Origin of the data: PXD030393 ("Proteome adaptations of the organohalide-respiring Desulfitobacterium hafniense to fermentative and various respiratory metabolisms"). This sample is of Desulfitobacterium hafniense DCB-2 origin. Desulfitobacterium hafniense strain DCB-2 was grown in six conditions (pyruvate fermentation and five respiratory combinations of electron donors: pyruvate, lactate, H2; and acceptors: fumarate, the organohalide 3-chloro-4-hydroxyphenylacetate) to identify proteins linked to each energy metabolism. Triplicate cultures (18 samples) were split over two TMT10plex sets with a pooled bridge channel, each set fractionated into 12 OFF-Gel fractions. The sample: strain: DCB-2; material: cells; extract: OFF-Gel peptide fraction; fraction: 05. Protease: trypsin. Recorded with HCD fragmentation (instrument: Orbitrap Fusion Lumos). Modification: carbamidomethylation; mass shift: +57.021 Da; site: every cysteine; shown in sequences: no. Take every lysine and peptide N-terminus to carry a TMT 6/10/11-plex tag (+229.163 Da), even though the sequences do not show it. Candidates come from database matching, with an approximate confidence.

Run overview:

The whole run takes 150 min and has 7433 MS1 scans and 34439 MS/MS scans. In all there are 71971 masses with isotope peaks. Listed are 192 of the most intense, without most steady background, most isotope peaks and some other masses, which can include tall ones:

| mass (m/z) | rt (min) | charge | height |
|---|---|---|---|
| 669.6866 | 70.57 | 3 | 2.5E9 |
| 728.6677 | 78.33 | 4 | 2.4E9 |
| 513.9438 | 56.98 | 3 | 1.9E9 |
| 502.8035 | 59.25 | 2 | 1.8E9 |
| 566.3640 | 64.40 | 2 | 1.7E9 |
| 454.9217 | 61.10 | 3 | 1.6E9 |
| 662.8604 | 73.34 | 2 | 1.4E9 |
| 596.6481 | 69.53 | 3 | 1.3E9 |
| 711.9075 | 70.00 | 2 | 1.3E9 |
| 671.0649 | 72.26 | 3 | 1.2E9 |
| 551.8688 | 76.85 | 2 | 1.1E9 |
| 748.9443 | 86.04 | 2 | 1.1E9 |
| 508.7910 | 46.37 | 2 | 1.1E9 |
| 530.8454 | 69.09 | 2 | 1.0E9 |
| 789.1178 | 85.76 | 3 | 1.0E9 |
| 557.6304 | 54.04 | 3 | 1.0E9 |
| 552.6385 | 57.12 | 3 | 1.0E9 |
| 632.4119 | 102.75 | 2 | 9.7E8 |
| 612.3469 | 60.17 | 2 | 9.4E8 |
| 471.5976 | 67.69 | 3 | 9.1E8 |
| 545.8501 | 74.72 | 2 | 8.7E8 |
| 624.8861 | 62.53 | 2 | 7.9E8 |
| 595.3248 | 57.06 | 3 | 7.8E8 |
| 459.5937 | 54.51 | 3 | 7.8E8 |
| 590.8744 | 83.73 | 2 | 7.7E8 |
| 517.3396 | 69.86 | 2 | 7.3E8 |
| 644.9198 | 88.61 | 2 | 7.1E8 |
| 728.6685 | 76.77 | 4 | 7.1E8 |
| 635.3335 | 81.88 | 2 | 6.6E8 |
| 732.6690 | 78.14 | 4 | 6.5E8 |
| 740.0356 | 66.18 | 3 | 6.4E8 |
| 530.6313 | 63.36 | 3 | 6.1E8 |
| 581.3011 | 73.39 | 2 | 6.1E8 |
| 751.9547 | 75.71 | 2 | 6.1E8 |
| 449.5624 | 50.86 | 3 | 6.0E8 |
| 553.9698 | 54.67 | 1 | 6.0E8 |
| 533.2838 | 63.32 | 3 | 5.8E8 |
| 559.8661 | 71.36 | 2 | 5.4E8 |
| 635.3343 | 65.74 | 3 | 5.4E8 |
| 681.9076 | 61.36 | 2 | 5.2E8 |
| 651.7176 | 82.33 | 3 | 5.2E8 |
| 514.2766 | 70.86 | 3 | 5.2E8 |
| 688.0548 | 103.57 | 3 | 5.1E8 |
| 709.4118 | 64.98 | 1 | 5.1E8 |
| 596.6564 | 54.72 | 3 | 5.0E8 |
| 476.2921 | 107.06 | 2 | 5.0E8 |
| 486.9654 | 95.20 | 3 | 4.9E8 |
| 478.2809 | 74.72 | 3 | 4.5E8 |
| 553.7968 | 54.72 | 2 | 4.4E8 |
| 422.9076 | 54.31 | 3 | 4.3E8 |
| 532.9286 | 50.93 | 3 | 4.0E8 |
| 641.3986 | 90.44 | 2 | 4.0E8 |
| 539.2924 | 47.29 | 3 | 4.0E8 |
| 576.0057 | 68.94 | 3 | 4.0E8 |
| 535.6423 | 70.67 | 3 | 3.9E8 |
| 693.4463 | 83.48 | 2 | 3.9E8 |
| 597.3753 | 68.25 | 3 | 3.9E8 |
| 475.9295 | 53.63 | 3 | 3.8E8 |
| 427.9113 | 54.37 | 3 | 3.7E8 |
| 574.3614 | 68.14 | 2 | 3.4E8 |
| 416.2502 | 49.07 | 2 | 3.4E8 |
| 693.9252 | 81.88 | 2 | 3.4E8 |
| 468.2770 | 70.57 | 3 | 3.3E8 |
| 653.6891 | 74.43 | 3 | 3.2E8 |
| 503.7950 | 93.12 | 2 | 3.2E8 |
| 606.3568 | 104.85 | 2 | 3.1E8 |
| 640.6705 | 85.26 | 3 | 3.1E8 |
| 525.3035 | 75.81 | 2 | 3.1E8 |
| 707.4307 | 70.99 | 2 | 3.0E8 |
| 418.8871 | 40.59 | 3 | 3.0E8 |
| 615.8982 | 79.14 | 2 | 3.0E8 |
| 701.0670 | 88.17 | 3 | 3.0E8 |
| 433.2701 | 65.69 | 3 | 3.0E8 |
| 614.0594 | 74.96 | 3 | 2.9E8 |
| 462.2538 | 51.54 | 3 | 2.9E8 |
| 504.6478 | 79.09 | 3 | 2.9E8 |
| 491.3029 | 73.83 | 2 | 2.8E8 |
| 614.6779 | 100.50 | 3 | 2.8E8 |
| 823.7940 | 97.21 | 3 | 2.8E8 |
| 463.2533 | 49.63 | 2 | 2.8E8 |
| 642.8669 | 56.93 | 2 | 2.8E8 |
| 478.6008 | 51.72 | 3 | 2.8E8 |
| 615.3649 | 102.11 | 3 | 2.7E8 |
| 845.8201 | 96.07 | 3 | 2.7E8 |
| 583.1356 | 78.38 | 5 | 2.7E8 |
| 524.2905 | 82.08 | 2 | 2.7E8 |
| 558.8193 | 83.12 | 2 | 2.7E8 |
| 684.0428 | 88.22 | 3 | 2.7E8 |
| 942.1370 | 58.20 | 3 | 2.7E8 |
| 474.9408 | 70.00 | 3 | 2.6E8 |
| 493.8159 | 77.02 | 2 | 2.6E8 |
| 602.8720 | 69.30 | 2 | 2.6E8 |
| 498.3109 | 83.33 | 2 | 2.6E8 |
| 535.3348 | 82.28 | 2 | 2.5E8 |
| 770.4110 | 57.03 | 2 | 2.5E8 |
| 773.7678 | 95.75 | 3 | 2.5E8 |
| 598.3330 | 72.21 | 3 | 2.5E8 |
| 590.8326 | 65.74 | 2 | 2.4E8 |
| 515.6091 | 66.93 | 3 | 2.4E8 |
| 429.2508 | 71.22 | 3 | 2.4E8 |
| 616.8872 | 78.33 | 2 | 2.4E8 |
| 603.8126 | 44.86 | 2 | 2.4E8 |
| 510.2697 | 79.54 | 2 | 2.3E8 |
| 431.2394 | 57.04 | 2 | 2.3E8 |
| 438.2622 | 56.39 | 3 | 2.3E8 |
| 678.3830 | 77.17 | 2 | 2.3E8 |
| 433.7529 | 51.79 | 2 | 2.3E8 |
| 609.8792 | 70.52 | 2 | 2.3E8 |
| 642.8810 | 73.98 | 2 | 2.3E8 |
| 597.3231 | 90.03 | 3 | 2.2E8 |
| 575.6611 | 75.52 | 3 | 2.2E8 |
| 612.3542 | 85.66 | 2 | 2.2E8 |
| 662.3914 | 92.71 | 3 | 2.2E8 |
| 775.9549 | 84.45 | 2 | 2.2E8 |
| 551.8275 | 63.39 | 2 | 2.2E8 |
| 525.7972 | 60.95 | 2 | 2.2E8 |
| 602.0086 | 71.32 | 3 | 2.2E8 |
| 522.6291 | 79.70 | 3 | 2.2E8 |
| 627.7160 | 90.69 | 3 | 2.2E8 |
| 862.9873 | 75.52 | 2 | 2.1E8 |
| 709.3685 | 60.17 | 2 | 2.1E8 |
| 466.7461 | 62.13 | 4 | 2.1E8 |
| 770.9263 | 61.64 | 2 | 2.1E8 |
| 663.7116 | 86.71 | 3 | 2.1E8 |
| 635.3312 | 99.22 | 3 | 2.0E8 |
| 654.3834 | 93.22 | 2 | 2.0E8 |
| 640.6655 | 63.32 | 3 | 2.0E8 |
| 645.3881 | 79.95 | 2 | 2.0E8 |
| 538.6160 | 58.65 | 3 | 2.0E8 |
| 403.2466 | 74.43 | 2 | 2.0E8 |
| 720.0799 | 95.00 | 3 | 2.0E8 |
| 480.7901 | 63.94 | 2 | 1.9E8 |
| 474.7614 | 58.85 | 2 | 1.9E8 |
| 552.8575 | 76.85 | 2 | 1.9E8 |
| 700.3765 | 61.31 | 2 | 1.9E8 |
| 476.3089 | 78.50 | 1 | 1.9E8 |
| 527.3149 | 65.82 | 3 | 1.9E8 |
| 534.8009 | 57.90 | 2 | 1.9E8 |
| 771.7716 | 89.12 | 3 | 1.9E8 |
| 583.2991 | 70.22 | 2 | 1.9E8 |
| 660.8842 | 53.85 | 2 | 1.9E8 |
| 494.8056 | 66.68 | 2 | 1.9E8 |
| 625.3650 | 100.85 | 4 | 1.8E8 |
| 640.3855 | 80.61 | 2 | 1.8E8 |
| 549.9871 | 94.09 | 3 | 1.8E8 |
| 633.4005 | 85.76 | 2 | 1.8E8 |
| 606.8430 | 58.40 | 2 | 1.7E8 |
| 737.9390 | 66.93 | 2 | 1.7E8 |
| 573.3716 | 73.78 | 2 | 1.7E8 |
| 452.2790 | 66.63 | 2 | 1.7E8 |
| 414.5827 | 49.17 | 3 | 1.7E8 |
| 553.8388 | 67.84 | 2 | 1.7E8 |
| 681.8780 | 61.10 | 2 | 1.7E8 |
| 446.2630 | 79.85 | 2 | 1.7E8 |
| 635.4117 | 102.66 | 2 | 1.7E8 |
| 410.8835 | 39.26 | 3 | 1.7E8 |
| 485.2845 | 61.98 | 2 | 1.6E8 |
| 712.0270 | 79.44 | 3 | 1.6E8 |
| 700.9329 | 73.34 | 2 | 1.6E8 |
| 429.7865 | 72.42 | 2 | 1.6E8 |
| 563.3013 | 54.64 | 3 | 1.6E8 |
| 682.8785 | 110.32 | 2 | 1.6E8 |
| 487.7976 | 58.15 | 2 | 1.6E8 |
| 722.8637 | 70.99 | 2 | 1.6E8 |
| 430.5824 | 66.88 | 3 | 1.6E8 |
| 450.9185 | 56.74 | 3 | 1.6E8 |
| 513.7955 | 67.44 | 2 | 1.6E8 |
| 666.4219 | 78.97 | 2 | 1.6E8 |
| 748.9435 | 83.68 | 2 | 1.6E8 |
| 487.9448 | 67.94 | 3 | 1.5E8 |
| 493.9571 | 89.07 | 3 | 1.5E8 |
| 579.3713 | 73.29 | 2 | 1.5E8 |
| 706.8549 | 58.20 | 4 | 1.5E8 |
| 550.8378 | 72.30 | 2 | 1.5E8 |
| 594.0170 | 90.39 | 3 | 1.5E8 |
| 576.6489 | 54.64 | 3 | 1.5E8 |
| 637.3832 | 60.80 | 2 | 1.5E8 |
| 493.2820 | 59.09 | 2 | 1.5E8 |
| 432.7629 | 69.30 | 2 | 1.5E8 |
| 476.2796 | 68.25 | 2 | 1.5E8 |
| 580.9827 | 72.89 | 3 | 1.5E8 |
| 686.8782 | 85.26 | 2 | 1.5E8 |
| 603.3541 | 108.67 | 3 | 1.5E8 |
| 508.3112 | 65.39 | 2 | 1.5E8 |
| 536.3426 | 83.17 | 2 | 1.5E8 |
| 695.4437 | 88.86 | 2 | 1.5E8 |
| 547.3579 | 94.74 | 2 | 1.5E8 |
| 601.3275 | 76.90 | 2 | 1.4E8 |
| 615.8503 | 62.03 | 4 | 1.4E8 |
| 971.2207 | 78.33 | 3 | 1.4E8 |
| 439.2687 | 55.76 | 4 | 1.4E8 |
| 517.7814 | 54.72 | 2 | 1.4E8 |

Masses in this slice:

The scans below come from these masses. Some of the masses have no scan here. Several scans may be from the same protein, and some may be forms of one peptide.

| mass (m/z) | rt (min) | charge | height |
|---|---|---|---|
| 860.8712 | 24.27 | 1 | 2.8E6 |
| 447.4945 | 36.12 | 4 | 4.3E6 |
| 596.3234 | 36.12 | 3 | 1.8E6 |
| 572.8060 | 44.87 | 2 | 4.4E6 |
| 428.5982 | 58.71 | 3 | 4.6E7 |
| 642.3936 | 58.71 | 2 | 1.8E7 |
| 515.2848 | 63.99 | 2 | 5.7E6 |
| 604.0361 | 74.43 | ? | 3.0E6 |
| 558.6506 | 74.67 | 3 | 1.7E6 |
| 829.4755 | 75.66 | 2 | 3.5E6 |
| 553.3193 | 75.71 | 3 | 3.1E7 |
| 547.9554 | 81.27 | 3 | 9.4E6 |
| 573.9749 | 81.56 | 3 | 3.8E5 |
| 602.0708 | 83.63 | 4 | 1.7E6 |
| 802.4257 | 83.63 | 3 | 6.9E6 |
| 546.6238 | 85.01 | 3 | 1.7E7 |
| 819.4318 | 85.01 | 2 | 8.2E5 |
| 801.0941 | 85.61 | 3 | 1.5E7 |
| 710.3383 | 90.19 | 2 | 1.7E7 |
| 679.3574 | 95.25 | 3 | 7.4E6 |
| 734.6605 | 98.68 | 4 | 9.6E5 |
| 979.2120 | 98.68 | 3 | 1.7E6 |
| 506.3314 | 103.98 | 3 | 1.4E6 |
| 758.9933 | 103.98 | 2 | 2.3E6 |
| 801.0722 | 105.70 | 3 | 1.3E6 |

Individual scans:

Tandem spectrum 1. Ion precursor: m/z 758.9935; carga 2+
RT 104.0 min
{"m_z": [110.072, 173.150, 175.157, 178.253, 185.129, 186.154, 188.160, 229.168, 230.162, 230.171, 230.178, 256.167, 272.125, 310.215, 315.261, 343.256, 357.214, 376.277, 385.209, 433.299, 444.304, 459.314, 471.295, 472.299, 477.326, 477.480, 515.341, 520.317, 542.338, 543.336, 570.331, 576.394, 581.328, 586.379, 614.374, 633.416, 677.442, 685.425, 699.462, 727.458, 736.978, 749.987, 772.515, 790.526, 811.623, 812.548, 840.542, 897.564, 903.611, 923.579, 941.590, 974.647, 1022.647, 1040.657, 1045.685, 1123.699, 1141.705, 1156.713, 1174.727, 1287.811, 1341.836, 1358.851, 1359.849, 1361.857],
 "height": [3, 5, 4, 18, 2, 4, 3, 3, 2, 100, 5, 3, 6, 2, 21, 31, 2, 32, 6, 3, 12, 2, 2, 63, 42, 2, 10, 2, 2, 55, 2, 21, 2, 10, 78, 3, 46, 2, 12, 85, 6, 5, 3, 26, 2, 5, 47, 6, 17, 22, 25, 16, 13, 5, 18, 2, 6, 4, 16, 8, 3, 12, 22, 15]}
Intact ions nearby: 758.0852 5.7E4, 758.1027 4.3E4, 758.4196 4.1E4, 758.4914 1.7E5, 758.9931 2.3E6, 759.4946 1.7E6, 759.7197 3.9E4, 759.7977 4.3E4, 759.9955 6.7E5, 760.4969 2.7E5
Peptide matches:
1) LEAALITVTK (confidence 99%)
Identified fragments: 230.171 [cleaved tag], 727.458 [b5], 614.374 [b4], 472.299 [b2], 543.336 [b3], 840.542 [b6], 677.442 [y4], 477.326 [y2], 376.277 [y1], 343.256 [b1], 790.526 [y5], 941.590 [b7], 923.579 [b7-H2O], 315.261 [a1], 576.394 [y3], 1045.685 [y8], 903.611 [y6], 974.647 [y7], 1174.727 [y9], 1022.647 [b8-H2O], 444.304 [a2], 699.462 [a5], 515.341 [a3], 586.379 [a4], 272.125 [int EAA], 385.209 [int EAAL], 1141.705 [b9], 1040.657 [b8], 749.987 [precursor-H2O++], 812.548 [a6], 1156.713 [y9-H2O], 256.167 [int AAL], 772.515 [y5-H2O], 459.314 [y2-H2O], 1123.699 [b9-H2O], 185.129 [int AL]

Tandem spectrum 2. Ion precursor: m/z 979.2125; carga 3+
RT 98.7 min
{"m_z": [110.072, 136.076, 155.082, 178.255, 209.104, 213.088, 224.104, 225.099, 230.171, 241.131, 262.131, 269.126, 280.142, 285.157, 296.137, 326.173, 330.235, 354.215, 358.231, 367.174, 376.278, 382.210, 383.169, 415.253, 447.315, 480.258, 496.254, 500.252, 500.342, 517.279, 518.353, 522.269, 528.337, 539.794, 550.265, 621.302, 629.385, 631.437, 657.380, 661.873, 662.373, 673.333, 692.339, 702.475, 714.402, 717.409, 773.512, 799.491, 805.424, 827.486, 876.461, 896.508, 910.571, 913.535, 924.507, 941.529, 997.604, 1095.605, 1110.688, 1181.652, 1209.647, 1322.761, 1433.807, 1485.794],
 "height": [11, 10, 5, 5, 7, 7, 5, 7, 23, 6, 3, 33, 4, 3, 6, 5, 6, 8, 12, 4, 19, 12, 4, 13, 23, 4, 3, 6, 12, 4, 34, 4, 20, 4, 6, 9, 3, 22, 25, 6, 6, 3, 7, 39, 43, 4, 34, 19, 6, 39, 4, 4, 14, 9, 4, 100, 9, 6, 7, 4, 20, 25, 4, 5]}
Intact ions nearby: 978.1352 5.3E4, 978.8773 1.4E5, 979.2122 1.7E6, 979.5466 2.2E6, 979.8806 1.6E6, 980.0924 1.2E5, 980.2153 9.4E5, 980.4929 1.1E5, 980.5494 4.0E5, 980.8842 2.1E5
Peptide matches:
1) QGIEGINPGNLYQPDLSHAALAAK (confidence 99%)
Identified fragments: 941.529 [b7], 714.402 [b5], 702.475 [y5], 827.486 [b6], 773.512 [y6], 518.353 [y3], 269.126 [int NPG], 657.380 [b4], 1322.761 [y11], 230.171 [cleaved tag], 447.315 [y2], 631.437 [y4], 1209.647 [b10], 528.337 [b3], 376.278 [y1], 799.491 [a6], 910.571 [y7], 415.253 [b2], 500.342 [a3], 358.231 [b1], 382.210 [int GINP], 110.072 [H immonium], 136.076 [Y immonium], 913.535 [a7], 997.604 [y8], 621.302 [int PDLSHA], 225.099 [int SH], 213.088 [int PD], 1110.688 [y9], 209.104 [int HA], 1095.605 [b9], 296.137 [int SHA], 550.265 [int PDLSH], 330.235 [a1], 155.082 [int PG], 1485.794 [b12], 326.173 [int PDL], 924.507 [b7-NH3], 367.174 [int SHAA], 1433.807 [y12-NH3], 383.169 [int NPGN], 280.142 [int HAA], 1181.652 [a10], 717.409 [y12-NH3++], 629.385 [a4], 673.333 [int PGNLYQ], 285.157 [int GIN]

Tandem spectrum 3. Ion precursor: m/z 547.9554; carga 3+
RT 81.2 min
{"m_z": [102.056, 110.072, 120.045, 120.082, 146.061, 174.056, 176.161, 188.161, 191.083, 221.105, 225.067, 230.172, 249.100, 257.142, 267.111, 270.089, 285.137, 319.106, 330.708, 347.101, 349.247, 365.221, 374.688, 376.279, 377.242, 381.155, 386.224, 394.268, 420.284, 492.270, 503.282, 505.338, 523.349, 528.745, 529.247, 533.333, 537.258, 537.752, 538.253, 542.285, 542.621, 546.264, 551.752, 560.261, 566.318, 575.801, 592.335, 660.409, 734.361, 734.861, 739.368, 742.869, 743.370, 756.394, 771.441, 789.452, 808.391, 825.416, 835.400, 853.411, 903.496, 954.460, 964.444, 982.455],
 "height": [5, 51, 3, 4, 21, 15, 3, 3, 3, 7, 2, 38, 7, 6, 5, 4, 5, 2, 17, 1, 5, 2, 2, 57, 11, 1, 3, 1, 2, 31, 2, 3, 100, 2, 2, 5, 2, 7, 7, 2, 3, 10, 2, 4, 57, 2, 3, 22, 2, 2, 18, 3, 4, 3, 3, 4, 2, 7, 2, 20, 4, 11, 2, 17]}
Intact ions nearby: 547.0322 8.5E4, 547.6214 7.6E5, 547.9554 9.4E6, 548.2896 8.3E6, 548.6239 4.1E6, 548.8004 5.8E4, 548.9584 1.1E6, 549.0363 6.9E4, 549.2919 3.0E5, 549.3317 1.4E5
Peptide matches:
1) FDGW[+3.9949]NEHFK (confidence 90%)
Identified fragments: 523.349 [y2], 376.279 [y1], 110.072 [H immonium], 230.172 [cleaved tag], 492.270 [b2], 660.409 [y3], 853.411 [b5], 739.368 [b4], 330.708 [y3++], 982.455 [b6], 954.460 [a6], 377.242 [b1], 249.100 [int EH-H2O], 825.416 [a5], 257.142 [int HF-CO], 285.137 [int HF], 267.111 [int EH], 349.247 [a1], 102.056 [E immonium], 789.452 [y4], 560.261 [b7++], 120.082 [F immonium], 903.496 [y5], 542.621 [precursor-NH3+++ 13C], 386.224 [y4-H2O++], 771.441 [y4-H2O], 505.338 [y2-H2O], 542.285 [precursor-NH3+++], 575.801 [y7++], 551.752 [b7-NH3++], 835.400 [b5-H2O], 964.444 [b6-H2O], 381.155 [int NEH]

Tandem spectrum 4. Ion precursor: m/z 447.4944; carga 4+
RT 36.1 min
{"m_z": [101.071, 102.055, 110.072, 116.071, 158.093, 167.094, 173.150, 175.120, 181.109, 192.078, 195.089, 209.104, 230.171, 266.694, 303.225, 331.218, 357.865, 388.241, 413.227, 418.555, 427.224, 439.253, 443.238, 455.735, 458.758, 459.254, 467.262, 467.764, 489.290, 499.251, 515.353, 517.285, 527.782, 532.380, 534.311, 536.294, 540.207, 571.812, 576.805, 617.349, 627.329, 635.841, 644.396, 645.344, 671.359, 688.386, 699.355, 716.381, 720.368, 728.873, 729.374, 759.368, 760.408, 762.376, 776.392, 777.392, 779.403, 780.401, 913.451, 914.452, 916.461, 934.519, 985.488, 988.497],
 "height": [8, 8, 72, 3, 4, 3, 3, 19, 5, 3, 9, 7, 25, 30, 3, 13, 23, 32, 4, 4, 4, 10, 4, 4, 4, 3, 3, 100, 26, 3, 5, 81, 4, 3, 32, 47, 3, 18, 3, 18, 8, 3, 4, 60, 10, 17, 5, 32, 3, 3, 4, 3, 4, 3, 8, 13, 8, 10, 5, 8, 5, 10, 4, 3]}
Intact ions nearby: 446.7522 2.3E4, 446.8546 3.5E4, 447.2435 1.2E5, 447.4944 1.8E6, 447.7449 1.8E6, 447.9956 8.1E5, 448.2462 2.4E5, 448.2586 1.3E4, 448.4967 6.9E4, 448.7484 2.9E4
Peptide matches:
1) TGEQAHGSEEKR (confidence 99%)
Identified fragments: 467.764 [y6++], 517.285 [b3], 110.072 [H immonium], 645.344 [b4], 536.294 [y7++], 716.381 [b5], 388.241 [b2], 266.694 [y2++], 489.290 [a3], 230.171 [cleaved tag], 357.865 [y7+++], 175.120 [y1], 617.349 [a4], 571.812 [y8++], 688.386 [a5], 331.218 [b1], 934.519 [y6], 439.253 [y5++], 195.089 [int HG], 101.071 [Q immonium], 102.055 [E immonium], 627.329 [b4-H2O], 209.104 [int AH], 699.355 [b5-NH3], 515.353 [y2-NH3], 181.109 [int AH-CO], 527.782 [y7-NH3++], 455.735 [b7++], 644.396 [y3-NH3], 427.224 [b6++], 458.758 [y6-H2O++], 158.093 [y1-NH3], 443.238 [precursor-NH3++++], 729.374 [y11++ 13C], 532.380 [y2], 635.841 [y9++], 728.873 [y11++], 720.368 [y11-NH3++], 499.251 [b8++], 303.225 [a1], 167.094 [int HG-CO], 459.254 [y6-NH3++]

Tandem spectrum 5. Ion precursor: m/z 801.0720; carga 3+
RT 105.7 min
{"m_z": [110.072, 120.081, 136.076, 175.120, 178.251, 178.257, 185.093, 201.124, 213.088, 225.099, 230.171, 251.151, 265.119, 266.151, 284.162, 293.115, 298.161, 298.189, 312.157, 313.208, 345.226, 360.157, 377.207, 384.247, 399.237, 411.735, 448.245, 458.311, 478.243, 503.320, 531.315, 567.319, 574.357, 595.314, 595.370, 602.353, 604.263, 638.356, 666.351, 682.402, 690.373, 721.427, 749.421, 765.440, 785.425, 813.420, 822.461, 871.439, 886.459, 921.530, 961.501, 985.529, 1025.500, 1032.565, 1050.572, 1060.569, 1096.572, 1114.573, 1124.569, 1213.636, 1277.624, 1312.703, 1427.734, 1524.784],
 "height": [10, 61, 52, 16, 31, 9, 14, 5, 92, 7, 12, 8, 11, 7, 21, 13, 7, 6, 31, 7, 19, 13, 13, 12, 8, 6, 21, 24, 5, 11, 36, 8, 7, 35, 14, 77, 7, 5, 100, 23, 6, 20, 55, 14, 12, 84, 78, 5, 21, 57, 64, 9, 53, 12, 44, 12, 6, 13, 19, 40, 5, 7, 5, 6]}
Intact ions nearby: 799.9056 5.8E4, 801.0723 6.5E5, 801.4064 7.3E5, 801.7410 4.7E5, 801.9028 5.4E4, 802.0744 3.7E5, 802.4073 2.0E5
Peptide matches:
1) M[+15.9949]AFAFPDVYEVGM[+15.9949]SHLGLR (confidence 99%)
Identified fragments: 666.351 [b4], 213.088 [int PD], 813.420 [b5], 822.461 [y8-CH4SO], 602.353 [b4-CH4SO], 961.501 [b7-CH4SO], 120.081 [F immonium], 921.530 [y9-CH4SO], 749.421 [b5-CH4SO], 1025.500 [b7], 136.076 [Y immonium], 1050.572 [y10-CH4SO], 1213.636 [y11-CH4SO], 531.315 [b3-CH4SO], 595.314 [b3], 312.157 [int PDV], 458.311 [y4], 682.402 [y6], 448.245 [b2], 886.459 [y8], 345.226 [y3], 1124.569 [b8], 175.120 [y1], 765.440 [y7-CH4SO], 185.093 [int PD-CO], 595.370 [y5], 377.207 [b1], 360.157 [int FPD], 1114.573 [y10], 293.115 [int YE], 1060.569 [b8-CH4SO], 785.425 [a5], 230.171 [cleaved tag], 384.247 [b2-CH4SO], 265.119 [int YE-CO], 110.072 [H immonium], 985.529 [y9], 567.319 [a3], 251.151 [int HL], 604.263 [int PDVYE], 225.099 [int SH], 1312.703 [y12-CH4SO], 1096.572 [a8], 1524.784 [y14-CH4SO], 298.189 [y5++], 1427.734 [y13-CH4SO], 638.356 [a4]

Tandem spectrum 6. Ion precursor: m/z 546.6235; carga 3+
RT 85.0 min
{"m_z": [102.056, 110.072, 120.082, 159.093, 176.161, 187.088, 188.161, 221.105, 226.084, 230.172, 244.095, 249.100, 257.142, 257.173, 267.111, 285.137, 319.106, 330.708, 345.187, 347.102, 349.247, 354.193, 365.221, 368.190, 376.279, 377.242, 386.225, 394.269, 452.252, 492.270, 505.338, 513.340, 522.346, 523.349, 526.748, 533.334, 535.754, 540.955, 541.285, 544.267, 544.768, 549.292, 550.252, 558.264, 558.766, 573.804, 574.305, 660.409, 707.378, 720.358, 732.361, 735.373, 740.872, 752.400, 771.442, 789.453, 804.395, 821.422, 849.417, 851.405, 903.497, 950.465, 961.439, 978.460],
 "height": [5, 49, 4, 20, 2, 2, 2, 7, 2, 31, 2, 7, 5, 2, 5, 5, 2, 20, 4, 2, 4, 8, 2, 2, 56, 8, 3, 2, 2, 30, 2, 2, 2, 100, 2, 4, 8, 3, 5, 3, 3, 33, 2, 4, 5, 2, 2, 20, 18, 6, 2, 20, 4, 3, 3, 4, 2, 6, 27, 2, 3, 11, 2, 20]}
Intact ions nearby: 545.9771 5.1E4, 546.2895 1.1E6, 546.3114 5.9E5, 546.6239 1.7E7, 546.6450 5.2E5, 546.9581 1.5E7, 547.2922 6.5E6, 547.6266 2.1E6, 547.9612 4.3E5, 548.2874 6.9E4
Compared with scan 3, the neutral mass is about 4.00 Da lighter. Recurring here: that scan's b1, b2, y1, y2, y3, y3++, y4 and y5. Moved by the same mass, divided by the ion's charge: scan 3's b4 to 735.373, b5 to 849.417, b6 to 978.460, b7++ to 558.264, y7++ to 573.804.
Peptide matches:
1) FDGWNEHFK (confidence 99%)
Identified fragments: 523.349 [y2], 376.279 [y1], 110.072 [H immonium], 549.292 [b3], 230.172 [cleaved tag], 492.270 [b2], 849.417 [b5], 978.460 [b6], 660.409 [y3], 159.093 [W immonium], 330.708 [y3++], 735.373 [b4], 707.378 [a4], 950.465 [a6], 377.242 [b1], 249.100 [int EH-H2O], 821.422 [a5], 558.766 [b7++ 13C], 257.142 [int HF-CO], 285.137 [int HF], 102.056 [E immonium], 541.285 [precursor-NH3+++ 13C], 267.111 [int EH], 120.082 [F immonium], 558.264 [b7++], 789.453 [y4], 349.247 [a1], 540.955 [precursor-NH3+++], 386.225 [y4-H2O++], 903.497 [y5], 771.442 [y4-H2O], 574.305 [y7++ 13C], 226.084 [int NE-H2O], 452.252 [y5++], 573.804 [y7++], 505.338 [y2-H2O], 244.095 [int NE], 961.439 [b6-NH3]

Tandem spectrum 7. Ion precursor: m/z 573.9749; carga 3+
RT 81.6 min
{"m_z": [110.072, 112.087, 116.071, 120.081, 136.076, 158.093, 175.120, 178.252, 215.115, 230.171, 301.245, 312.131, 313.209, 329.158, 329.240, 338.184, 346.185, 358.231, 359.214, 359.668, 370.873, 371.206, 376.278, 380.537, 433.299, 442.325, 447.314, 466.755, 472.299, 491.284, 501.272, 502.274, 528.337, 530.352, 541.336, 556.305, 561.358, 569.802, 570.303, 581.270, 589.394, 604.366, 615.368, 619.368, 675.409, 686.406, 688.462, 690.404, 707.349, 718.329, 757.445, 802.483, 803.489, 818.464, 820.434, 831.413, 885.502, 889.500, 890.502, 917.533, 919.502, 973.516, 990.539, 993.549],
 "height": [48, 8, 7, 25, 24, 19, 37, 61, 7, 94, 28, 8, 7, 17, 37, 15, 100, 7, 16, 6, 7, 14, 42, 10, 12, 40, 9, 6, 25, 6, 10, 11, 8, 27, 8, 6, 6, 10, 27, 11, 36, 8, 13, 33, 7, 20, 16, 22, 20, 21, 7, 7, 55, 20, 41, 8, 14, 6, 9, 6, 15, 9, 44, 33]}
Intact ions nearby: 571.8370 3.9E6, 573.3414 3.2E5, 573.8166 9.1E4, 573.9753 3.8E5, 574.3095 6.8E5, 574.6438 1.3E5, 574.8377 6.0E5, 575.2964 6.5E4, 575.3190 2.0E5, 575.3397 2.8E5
Peptide matches:
1) ELFAQAIHNEYR (confidence 99%)
Identified fragments: 230.171 [cleaved tag], 110.072 [H immonium], 175.120 [y1], 619.368 [b3], 472.299 [b2], 120.081 [F immonium], 136.076 [Y immonium], 690.404 [b4], 718.329 [y5], 818.464 [b5], 158.093 [y1-NH3], 359.214 [b1], 338.184 [y2], 581.270 [y4], 831.413 [y6], 112.087 [R-NH3 immonium], 359.668 [y5++], 889.500 [b6]

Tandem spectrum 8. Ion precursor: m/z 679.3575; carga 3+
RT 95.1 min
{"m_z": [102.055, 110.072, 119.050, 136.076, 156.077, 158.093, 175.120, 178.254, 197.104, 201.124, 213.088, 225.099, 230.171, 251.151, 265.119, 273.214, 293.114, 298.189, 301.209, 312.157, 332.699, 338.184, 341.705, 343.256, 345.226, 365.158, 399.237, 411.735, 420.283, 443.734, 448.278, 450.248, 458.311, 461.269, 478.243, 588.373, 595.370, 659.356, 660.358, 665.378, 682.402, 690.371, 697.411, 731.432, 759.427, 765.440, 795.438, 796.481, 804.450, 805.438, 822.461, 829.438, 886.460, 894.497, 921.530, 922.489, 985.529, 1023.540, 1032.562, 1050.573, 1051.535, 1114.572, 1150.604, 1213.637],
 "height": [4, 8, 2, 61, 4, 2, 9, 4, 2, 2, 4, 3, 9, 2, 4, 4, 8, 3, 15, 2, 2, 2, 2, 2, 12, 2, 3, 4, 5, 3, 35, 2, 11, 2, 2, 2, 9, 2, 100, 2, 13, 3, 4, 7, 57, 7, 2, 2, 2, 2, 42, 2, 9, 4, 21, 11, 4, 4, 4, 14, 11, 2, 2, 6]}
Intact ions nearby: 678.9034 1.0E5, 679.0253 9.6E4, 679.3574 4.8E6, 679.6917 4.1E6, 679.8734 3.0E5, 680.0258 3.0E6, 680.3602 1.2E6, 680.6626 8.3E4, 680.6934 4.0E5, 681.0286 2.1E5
Compared with scan 5, this peptide measures about 365.14 Da lighter. Recurring here: scan 5's y3, y4, y5, y5++, y6, y8, y9 and y10. Shifted by that mass: that scan's b4 to 301.209 (b1 here), b5 to 448.278 (b2 here), b7 to 660.358 (b4 here), b8 to 759.427 (b5 here).
Peptide matches:
1) AFPDVYEVGM[+15.9949]SHLGLR (confidence 99%)
Identified fragments: 660.358 [b4], 136.076 [Y immonium], 759.427 [b5], 822.461 [y8-CH4SO], 448.278 [b2], 921.530 [y9-CH4SO], 301.209 [b1], 1050.573 [y10-CH4SO], 682.402 [y6], 345.226 [y3], 458.311 [y4], 1051.535 [b7], 922.489 [b6], 175.120 [y1], 595.370 [y5], 886.460 [y8], 230.171 [cleaved tag], 110.072 [H immonium], 293.114 [int YE], 765.440 [y7-CH4SO], 731.432 [a5], 1213.637 [y11-CH4SO], 420.283 [a2], 273.214 [a1], 213.088 [int PD], 894.497 [a6], 102.055 [E immonium], 265.119 [int YE-CO], 985.529 [y9], 1023.540 [a7], 411.735 [y8-CH4SO++], 225.099 [int SH], 298.189 [y5++], 443.734 [y8++], 1114.572 [y10], 312.157 [int PDV], 251.151 [int HL], 197.104 [int SH-CO], 158.093 [y1-NH3], 829.438 [y7], 338.184 [int SHL], 341.705 [y6++], 665.378 [y6-NH3], 1150.604 [b8], 332.699 [y6-H2O++]

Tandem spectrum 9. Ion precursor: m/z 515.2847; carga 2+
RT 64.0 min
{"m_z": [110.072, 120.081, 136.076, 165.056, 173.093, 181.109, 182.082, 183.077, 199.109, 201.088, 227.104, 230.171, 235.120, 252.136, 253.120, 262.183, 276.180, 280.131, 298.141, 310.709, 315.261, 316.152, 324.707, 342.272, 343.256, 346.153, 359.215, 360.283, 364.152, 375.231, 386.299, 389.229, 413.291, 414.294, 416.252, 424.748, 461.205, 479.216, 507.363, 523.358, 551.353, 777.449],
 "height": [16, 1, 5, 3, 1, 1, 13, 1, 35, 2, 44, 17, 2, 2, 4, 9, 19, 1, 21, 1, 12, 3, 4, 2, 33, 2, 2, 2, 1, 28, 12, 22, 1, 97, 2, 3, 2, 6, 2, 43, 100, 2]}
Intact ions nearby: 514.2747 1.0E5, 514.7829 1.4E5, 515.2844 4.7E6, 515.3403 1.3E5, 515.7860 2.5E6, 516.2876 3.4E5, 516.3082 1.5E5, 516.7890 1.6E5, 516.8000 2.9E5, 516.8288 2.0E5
Peptide matches:
1) LAHPEAY (confidence 99%)
Identified fragments: 551.353 [b3], 414.294 [b2], 227.104 [int PE], 523.358 [a3], 199.109 [int PE-CO], 343.256 [b1], 389.229 [b5++], 298.141 [int PEA], 230.171 [cleaved tag], 110.072 [H immonium], 182.082 [y1], 386.299 [a2], 315.261 [a1], 479.216 [y4], 136.076 [Y immonium], 253.120 [y2], 324.707 [b4++], 424.748 [b6++], 461.205 [y4-H2O], 201.088 [int EA], 235.120 [int HP], 777.449 [b5], 173.093 [int EA-CO], 364.152 [y3-H2O], 183.077 [int EA-H2O], 280.131 [int PEA-H2O]

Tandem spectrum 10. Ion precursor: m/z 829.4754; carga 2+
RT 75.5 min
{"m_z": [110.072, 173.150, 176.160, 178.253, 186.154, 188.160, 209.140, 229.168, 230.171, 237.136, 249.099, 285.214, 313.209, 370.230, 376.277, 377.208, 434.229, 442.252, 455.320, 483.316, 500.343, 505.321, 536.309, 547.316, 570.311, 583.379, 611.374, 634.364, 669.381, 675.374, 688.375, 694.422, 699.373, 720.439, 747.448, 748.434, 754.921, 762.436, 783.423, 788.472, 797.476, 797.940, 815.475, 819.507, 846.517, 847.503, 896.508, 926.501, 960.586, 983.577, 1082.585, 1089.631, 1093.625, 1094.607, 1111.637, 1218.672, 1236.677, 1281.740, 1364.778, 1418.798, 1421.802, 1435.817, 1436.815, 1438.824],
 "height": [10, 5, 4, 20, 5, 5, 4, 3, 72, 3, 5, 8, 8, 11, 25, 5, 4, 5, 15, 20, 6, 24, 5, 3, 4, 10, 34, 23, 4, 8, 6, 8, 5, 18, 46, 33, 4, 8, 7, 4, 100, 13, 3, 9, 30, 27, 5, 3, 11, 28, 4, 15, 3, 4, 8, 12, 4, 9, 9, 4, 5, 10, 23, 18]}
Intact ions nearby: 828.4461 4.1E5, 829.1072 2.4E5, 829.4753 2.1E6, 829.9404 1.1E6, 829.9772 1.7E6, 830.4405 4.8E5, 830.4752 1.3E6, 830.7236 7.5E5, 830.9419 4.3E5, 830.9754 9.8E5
Peptide matches:
1) M[+15.9949]GLQHVLEEK (confidence 99%)
Identified fragments: 797.476 [precursor-CH4SO++], 230.171 [cleaved tag], 747.448 [y4], 611.374 [b4-CH4SO], 748.434 [b5-CH4SO], 846.517 [y5], 983.577 [y6], 847.503 [b6-CH4SO], 376.277 [y1], 505.321 [y2], 634.364 [y3], 483.316 [b3-CH4SO], 1089.631 [b8-CH4SO], 1218.672 [b9-CH4SO], 960.586 [b7-CH4SO], 370.230 [b2-CH4SO], 110.072 [H immonium], 1281.740 [y9], 675.374 [b4], 1111.637 [y7], 377.208 [b1], 434.229 [b2], 1094.607 [y7-NH3], 1093.625 [y7-H2O], 547.316 [b3]

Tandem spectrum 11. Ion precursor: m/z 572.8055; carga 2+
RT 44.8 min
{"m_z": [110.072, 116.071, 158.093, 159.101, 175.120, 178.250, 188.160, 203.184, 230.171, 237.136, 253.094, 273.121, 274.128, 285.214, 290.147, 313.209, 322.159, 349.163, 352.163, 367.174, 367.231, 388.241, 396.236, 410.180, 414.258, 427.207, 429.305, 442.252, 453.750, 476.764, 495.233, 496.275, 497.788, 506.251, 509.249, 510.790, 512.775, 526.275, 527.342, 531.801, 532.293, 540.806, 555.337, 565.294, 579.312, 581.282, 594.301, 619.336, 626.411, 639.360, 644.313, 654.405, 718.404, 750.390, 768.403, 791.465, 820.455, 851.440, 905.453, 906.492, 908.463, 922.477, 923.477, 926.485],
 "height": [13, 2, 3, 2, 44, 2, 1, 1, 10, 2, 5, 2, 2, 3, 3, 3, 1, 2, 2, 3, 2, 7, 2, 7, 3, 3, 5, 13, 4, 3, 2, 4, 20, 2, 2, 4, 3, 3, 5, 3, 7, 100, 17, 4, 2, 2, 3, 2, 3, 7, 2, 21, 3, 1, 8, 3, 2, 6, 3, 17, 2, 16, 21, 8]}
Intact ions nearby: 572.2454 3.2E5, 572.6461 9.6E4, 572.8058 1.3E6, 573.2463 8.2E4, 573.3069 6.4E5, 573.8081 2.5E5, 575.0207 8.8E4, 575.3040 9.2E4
Peptide matches:
1) M[+15.9949]EIVHDR (confidence 99%)
Identified fragments: 540.806 [precursor-CH4SO++], 175.120 [y1], 654.405 [b4-CH4SO], 906.492 [b6-CH4SO], 555.337 [b3-CH4SO], 110.072 [H immonium], 442.252 [b2-CH4SO], 230.171 [cleaved tag], 768.403 [y6], 410.180 [y3-NH3], 639.360 [y5], 290.147 [y2], 791.465 [b5-CH4SO], 526.275 [y4], 158.093 [y1-NH3], 427.207 [y3], 718.404 [b4], 506.251 [b2], 273.121 [y2-NH3], 619.336 [b3], 509.249 [y4-NH3], 352.163 [int VHD], 750.390 [y6-H2O]

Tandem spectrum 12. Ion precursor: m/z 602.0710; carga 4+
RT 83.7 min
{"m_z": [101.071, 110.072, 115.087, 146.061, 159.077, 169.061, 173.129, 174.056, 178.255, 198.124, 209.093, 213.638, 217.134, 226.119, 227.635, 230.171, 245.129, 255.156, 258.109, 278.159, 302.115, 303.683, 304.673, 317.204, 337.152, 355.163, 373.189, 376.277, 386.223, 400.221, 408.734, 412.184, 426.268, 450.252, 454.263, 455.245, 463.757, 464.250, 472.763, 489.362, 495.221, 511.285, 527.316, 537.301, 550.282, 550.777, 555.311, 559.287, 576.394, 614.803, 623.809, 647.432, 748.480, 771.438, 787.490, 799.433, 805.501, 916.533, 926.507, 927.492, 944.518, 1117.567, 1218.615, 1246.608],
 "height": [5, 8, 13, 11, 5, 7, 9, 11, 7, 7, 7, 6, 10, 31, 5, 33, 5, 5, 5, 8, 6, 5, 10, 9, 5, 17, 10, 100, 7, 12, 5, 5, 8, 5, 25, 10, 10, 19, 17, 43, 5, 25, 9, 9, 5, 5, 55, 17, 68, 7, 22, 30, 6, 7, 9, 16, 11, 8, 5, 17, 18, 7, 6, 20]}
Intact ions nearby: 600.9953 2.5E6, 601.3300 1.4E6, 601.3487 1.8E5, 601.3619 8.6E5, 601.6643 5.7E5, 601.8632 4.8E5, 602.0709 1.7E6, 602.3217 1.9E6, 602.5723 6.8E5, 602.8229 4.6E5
Peptide matches:
1) SHTPFQW[+3.9949]EPQEGTASLK (confidence 90%)
Identified fragments: 376.277 [y1], 576.394 [y3], 555.311 [b3], 489.362 [y2], 230.171 [cleaved tag], 226.119 [int PQ], 647.432 [y4], 454.263 [b2], 623.809 [b8++], 1246.608 [b8], 464.250 [b6++], 927.492 [b6], 559.287 [b7++], 355.163 [int EPQ], 799.433 [b5], 400.221 [b5++], 805.501 [y6], 455.245 [b6-H2O++], 373.189 [int PFQ], 217.134 [int PF-CO], 527.316 [a3], 317.204 [b1], 787.490 [y6-H2O], 537.301 [b3-H2O], 426.268 [a2], 110.072 [H immonium], 916.533 [y7-H2O], 278.159 [b3++], 198.124 [int PQ-CO], 771.438 [a5], 1117.567 [b7], 614.803 [b8-H2O++], 1218.615 [a8], 748.480 [y5], 159.077 [int GT], 337.152 [int EPQ-H2O], 245.129 [int PF], 227.635 [b2++], 258.109 [int QE], 101.071 [Q immonium], 412.184 [int PQEG], 550.282 [b7-H2O++], 550.777 [b7-NH3++]

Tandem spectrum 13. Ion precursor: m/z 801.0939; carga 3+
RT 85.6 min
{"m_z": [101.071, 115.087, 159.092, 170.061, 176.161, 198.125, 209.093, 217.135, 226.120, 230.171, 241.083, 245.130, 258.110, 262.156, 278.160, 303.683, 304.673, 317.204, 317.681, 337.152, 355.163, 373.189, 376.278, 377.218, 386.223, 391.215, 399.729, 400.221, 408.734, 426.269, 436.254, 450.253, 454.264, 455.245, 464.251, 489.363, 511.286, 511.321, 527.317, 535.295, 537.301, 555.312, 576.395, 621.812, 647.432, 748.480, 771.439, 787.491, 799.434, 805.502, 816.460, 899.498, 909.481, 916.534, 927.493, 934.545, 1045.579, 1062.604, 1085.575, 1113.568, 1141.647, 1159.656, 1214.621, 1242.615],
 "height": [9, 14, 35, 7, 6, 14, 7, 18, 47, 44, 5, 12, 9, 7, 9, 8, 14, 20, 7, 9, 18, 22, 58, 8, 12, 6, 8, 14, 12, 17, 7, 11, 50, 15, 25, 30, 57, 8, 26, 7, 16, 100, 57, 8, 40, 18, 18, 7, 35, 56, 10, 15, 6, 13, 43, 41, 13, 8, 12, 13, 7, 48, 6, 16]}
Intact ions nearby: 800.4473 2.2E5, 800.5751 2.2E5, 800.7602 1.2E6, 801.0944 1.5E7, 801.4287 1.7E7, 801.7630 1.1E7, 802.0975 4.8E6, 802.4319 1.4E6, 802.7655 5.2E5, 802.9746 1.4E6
Compared with scan 12, the neutral mass is about 4.00 Da lighter. Recurring here: scan 12's b6, b6++, y1, y2, y3, y4, y5 and y6. Shifted by that mass, divided by the ion's charge: scan 12's b7 to 1113.568, b8 to 1242.615, b8++ to 621.812.
Peptide matches:
1) SHTPFQWEPQEGTASLK (confidence 99%)
Identified fragments: 555.312 [b3], 376.278 [y1], 576.395 [y3], 805.502 [y6], 454.264 [b2], 1159.656 [y9], 226.120 [int PQ], 230.171 [cleaved tag], 927.493 [b6], 934.545 [y7], 647.432 [y4], 799.434 [b5], 159.092 [W immonium], 489.363 [y2], 527.317 [a3], 464.251 [b6++], 373.189 [int PFQ], 317.204 [b1], 355.163 [int EPQ], 771.439 [a5], 217.135 [int PF-CO], 748.480 [y5], 426.269 [a2], 1242.615 [b8], 537.301 [b3-H2O], 899.498 [a6], 455.245 [b6-H2O++], 198.125 [int PQ-CO], 400.221 [b5++], 1113.568 [b7], 1045.579 [y8-NH3], 916.534 [y7-H2O], 245.130 [int PF], 1085.575 [a7], 337.152 [int EPQ-H2O], 101.071 [Q immonium], 258.110 [int QE], 278.160 [b3++], 1062.604 [y8], 621.812 [b8++], 787.491 [y6-H2O], 317.681 [b4-H2O++], 1141.647 [y9-H2O], 436.254 [b2-H2O], 1214.621 [a8], 909.481 [b6-H2O], 391.215 [b5-H2O++]

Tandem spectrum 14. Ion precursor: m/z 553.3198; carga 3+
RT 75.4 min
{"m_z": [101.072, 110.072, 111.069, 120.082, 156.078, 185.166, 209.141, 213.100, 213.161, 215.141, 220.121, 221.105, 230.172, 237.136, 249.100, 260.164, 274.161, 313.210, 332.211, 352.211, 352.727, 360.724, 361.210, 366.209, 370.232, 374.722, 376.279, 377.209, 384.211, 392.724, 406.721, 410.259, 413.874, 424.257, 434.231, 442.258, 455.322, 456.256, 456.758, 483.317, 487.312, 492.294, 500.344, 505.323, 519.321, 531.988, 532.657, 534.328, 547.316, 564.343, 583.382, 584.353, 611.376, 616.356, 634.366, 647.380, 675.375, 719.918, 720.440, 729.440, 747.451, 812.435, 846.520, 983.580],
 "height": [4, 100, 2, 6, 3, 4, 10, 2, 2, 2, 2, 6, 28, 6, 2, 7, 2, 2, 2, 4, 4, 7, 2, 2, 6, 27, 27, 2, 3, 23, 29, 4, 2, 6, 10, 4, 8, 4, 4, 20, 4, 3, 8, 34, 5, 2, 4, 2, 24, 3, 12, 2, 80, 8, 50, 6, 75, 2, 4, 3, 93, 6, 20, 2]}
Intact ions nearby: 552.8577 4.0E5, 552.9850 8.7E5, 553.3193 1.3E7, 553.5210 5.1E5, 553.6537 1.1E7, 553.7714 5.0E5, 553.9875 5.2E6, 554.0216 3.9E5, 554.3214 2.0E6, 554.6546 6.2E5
The same neutral mass as scan 10, in a different charge state and at about the same time. The peaks in common include that scan's b3, b4, y1, y2, y3, y4, y5 and y6.
Peptide matches:
1) M[+15.9949]GLQHVLEEK (confidence 99%)
Identified fragments: 110.072 [H immonium], 747.451 [y4], 611.376 [b4-CH4SO], 675.375 [b4], 634.366 [y3], 505.323 [y2], 406.721 [b5++], 230.172 [cleaved tag], 376.279 [y1], 547.316 [b3], 846.520 [y5], 483.317 [b3-CH4SO], 434.231 [b2], 209.141 [int HV-CO], 616.356 [y3-H2O], 370.232 [b2-CH4SO], 237.136 [int HV], 647.380 [a4], 812.435 [b5], 519.321 [a3], 185.166 [int VL-CO], 456.758 [b6++ 13C], 101.072 [Q immonium], 456.256 [b6++], 487.312 [y2-H2O], 492.294 [y6++], 729.440 [y4-H2O], 983.580 [y6], 377.209 [b1], 531.988 [precursor-CH4SO+++], 213.161 [int VL]

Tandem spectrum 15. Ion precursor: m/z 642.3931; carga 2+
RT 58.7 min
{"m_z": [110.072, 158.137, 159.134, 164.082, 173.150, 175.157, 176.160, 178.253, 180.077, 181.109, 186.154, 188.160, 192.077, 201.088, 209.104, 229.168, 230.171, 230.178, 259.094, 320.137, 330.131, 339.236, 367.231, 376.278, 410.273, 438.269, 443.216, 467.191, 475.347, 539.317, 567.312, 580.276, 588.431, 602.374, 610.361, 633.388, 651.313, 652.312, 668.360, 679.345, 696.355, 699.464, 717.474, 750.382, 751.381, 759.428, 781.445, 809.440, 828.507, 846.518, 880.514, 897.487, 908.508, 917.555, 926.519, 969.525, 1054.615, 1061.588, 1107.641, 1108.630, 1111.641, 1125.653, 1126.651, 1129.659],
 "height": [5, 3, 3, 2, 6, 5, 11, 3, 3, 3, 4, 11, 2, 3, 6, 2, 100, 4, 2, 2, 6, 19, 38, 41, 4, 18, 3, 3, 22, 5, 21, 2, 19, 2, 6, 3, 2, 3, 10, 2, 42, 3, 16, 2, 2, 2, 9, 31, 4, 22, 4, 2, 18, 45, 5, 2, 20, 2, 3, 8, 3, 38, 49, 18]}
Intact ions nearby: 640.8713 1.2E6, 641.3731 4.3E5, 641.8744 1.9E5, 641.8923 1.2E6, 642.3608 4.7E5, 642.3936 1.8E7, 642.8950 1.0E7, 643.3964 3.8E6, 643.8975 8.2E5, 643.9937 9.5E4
Peptide matches:
1) HAEELVK (confidence 99%)
Identified fragments: 230.171 [cleaved tag], 917.555 [y6], 696.355 [b4], 376.278 [y1], 367.231 [b1], 809.440 [b5], 846.518 [y5], 475.347 [y2], 567.312 [b3], 588.431 [y3], 339.236 [a1], 908.508 [b6], 438.269 [b2], 717.474 [y4], 668.360 [a4], 781.445 [a5], 330.131 [int AEE], 539.317 [a3], 110.072 [H immonium], 410.273 [a2], 880.514 [a6], 828.507 [y5-H2O], 633.388 [precursor-H2O++], 443.216 [int AEEL], 201.088 [int AE], 699.464 [y4-H2O], 259.094 [int EE]

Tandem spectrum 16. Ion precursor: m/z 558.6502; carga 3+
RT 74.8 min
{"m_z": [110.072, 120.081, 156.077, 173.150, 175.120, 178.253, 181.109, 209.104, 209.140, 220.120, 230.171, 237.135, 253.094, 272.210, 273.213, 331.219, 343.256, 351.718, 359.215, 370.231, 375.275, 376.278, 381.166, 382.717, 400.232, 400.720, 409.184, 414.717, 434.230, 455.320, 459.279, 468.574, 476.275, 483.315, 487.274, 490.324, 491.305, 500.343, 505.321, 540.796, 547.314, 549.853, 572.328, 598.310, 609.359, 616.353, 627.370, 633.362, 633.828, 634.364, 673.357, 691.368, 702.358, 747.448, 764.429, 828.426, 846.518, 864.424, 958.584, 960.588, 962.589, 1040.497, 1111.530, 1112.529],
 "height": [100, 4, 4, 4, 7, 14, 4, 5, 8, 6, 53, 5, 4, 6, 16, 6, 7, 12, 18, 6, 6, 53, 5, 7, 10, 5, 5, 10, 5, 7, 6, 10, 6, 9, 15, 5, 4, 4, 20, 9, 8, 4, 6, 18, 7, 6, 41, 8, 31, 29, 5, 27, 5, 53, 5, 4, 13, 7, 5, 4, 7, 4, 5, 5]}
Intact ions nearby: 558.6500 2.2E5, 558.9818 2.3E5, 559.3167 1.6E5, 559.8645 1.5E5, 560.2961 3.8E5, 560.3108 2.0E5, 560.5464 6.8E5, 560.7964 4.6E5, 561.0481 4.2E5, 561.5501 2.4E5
Relative to scan 14, this peptide measures about 15.99 Da heavier. Shared peaks include that scan's y1, y2, y3, y4 and y5. Moved by the same mass, divided by the ion's charge: that scan's b4 to 691.368, b5 to 828.426, b5++ to 414.717.
Peptide matches:
1) M[+31.9898]GLQHVLEEK (confidence 90%)
Identified fragments: 110.072 [H immonium], 747.448 [y4], 230.171 [cleaved tag], 376.278 [y1], 634.364 [y3], 691.368 [b4], 505.321 [y2], 846.518 [y5], 414.717 [b5++], 209.140 [int HV-CO], 547.314 [y7-H2O++], 616.353 [y3-H2O], 673.357 [b4-H2O], 237.135 [int HV], 828.426 [b5]

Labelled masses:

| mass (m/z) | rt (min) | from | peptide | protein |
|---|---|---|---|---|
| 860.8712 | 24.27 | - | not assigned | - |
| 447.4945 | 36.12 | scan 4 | TGEQAHGSEEKR | Exonuclease RNase T and DNA polymerase III (B8FYQ0) |
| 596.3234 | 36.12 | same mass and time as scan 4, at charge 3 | TGEQAHGSEEKR | Exonuclease RNase T and DNA polymerase III (B8FYQ0) |
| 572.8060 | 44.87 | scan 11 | M[+15.9949]EIVHDR | Radical SAM domain protein (B8FUS6) |
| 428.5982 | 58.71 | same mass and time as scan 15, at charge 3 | HAEELVK | Radical SAM domain protein (B8FUS6) |
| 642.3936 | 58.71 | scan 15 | HAEELVK | Radical SAM domain protein (B8FUS6) |
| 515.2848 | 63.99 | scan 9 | LAHPEAY | Exonuclease RNase T and DNA polymerase III (B8FYQ0) |
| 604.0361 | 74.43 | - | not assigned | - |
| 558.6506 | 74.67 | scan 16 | M[+31.9898]GLQHVLEEK | Xanthine dehydrogenase (B8G0A0) |
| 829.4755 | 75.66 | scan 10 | M[+15.9949]GLQHVLEEK | Xanthine dehydrogenase (B8G0A0) |
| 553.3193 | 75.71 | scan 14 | M[+15.9949]GLQHVLEEK | Xanthine dehydrogenase (B8G0A0) |
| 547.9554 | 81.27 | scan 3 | FDGW[+3.9949]NEHFK | Radical SAM domain protein (B8FUS6) |
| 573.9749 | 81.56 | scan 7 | ELFAQAIHNEYR | PAS modulated sigma54 specific transcriptional regulator, Fis family (B8FQL8) |
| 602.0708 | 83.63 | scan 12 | SHTPFQW[+3.9949]EPQEGTASLK | Radical SAM domain protein (B8FUS6) |
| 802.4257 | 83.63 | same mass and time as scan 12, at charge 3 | SHTPFQW[+3.9949]EPQEGTASLK | Radical SAM domain protein (B8FUS6) |
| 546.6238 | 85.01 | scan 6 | FDGWNEHFK | Radical SAM domain protein (B8FUS6) |
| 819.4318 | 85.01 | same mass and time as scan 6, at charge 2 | FDGWNEHFK | Radical SAM domain protein (B8FUS6) |
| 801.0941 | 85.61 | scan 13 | SHTPFQWEPQEGTASLK | Radical SAM domain protein (B8FUS6) |
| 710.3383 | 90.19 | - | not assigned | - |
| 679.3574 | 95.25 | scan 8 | AFPDVYEVGM[+15.9949]SHLGLR | Radical SAM domain protein (B8FUS6) |
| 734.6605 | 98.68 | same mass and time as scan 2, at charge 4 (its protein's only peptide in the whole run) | QGIEGINPGNLYQPDLSHAALAAK | Major facilitator superfamily MFS_1 (B8FUU9) (rests on one peptide) |
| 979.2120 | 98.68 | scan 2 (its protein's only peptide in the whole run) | QGIEGINPGNLYQPDLSHAALAAK | Major facilitator superfamily MFS_1 (B8FUU9) (rests on one peptide) |
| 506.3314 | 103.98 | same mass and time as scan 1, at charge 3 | LEAALITVTK | Xanthine dehydrogenase (B8G0A0) |
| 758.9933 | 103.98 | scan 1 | LEAALITVTK | Xanthine dehydrogenase (B8G0A0) |
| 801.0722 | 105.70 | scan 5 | M[+15.9949]AFAFPDVYEVGM[+15.9949]SHLGLR | Radical SAM domain protein (B8FUS6) |

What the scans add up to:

- Scans 1, 10, 14 and 16: 2 peptides of Xanthine dehydrogenase (Dhaf_3138, B8G0A0). These scans cover residues 7-26 of its 398 residues.
- Scans 3, 5, 6, 8, 11, 12, 13 and 15: 6 peptides of Radical SAM domain protein (Dhaf_4341, B8FUS6). These scans cover residues 45-63, 259-265, 301-307, 461-477 and 529-537 of its 618 residues.
- Scans 4 and 9: 2 peptides of Exonuclease RNase T and DNA polymerase III (Dhaf_2950, B8FYQ0). These scans cover residues 89-95 and 185-196 of its 209 residues.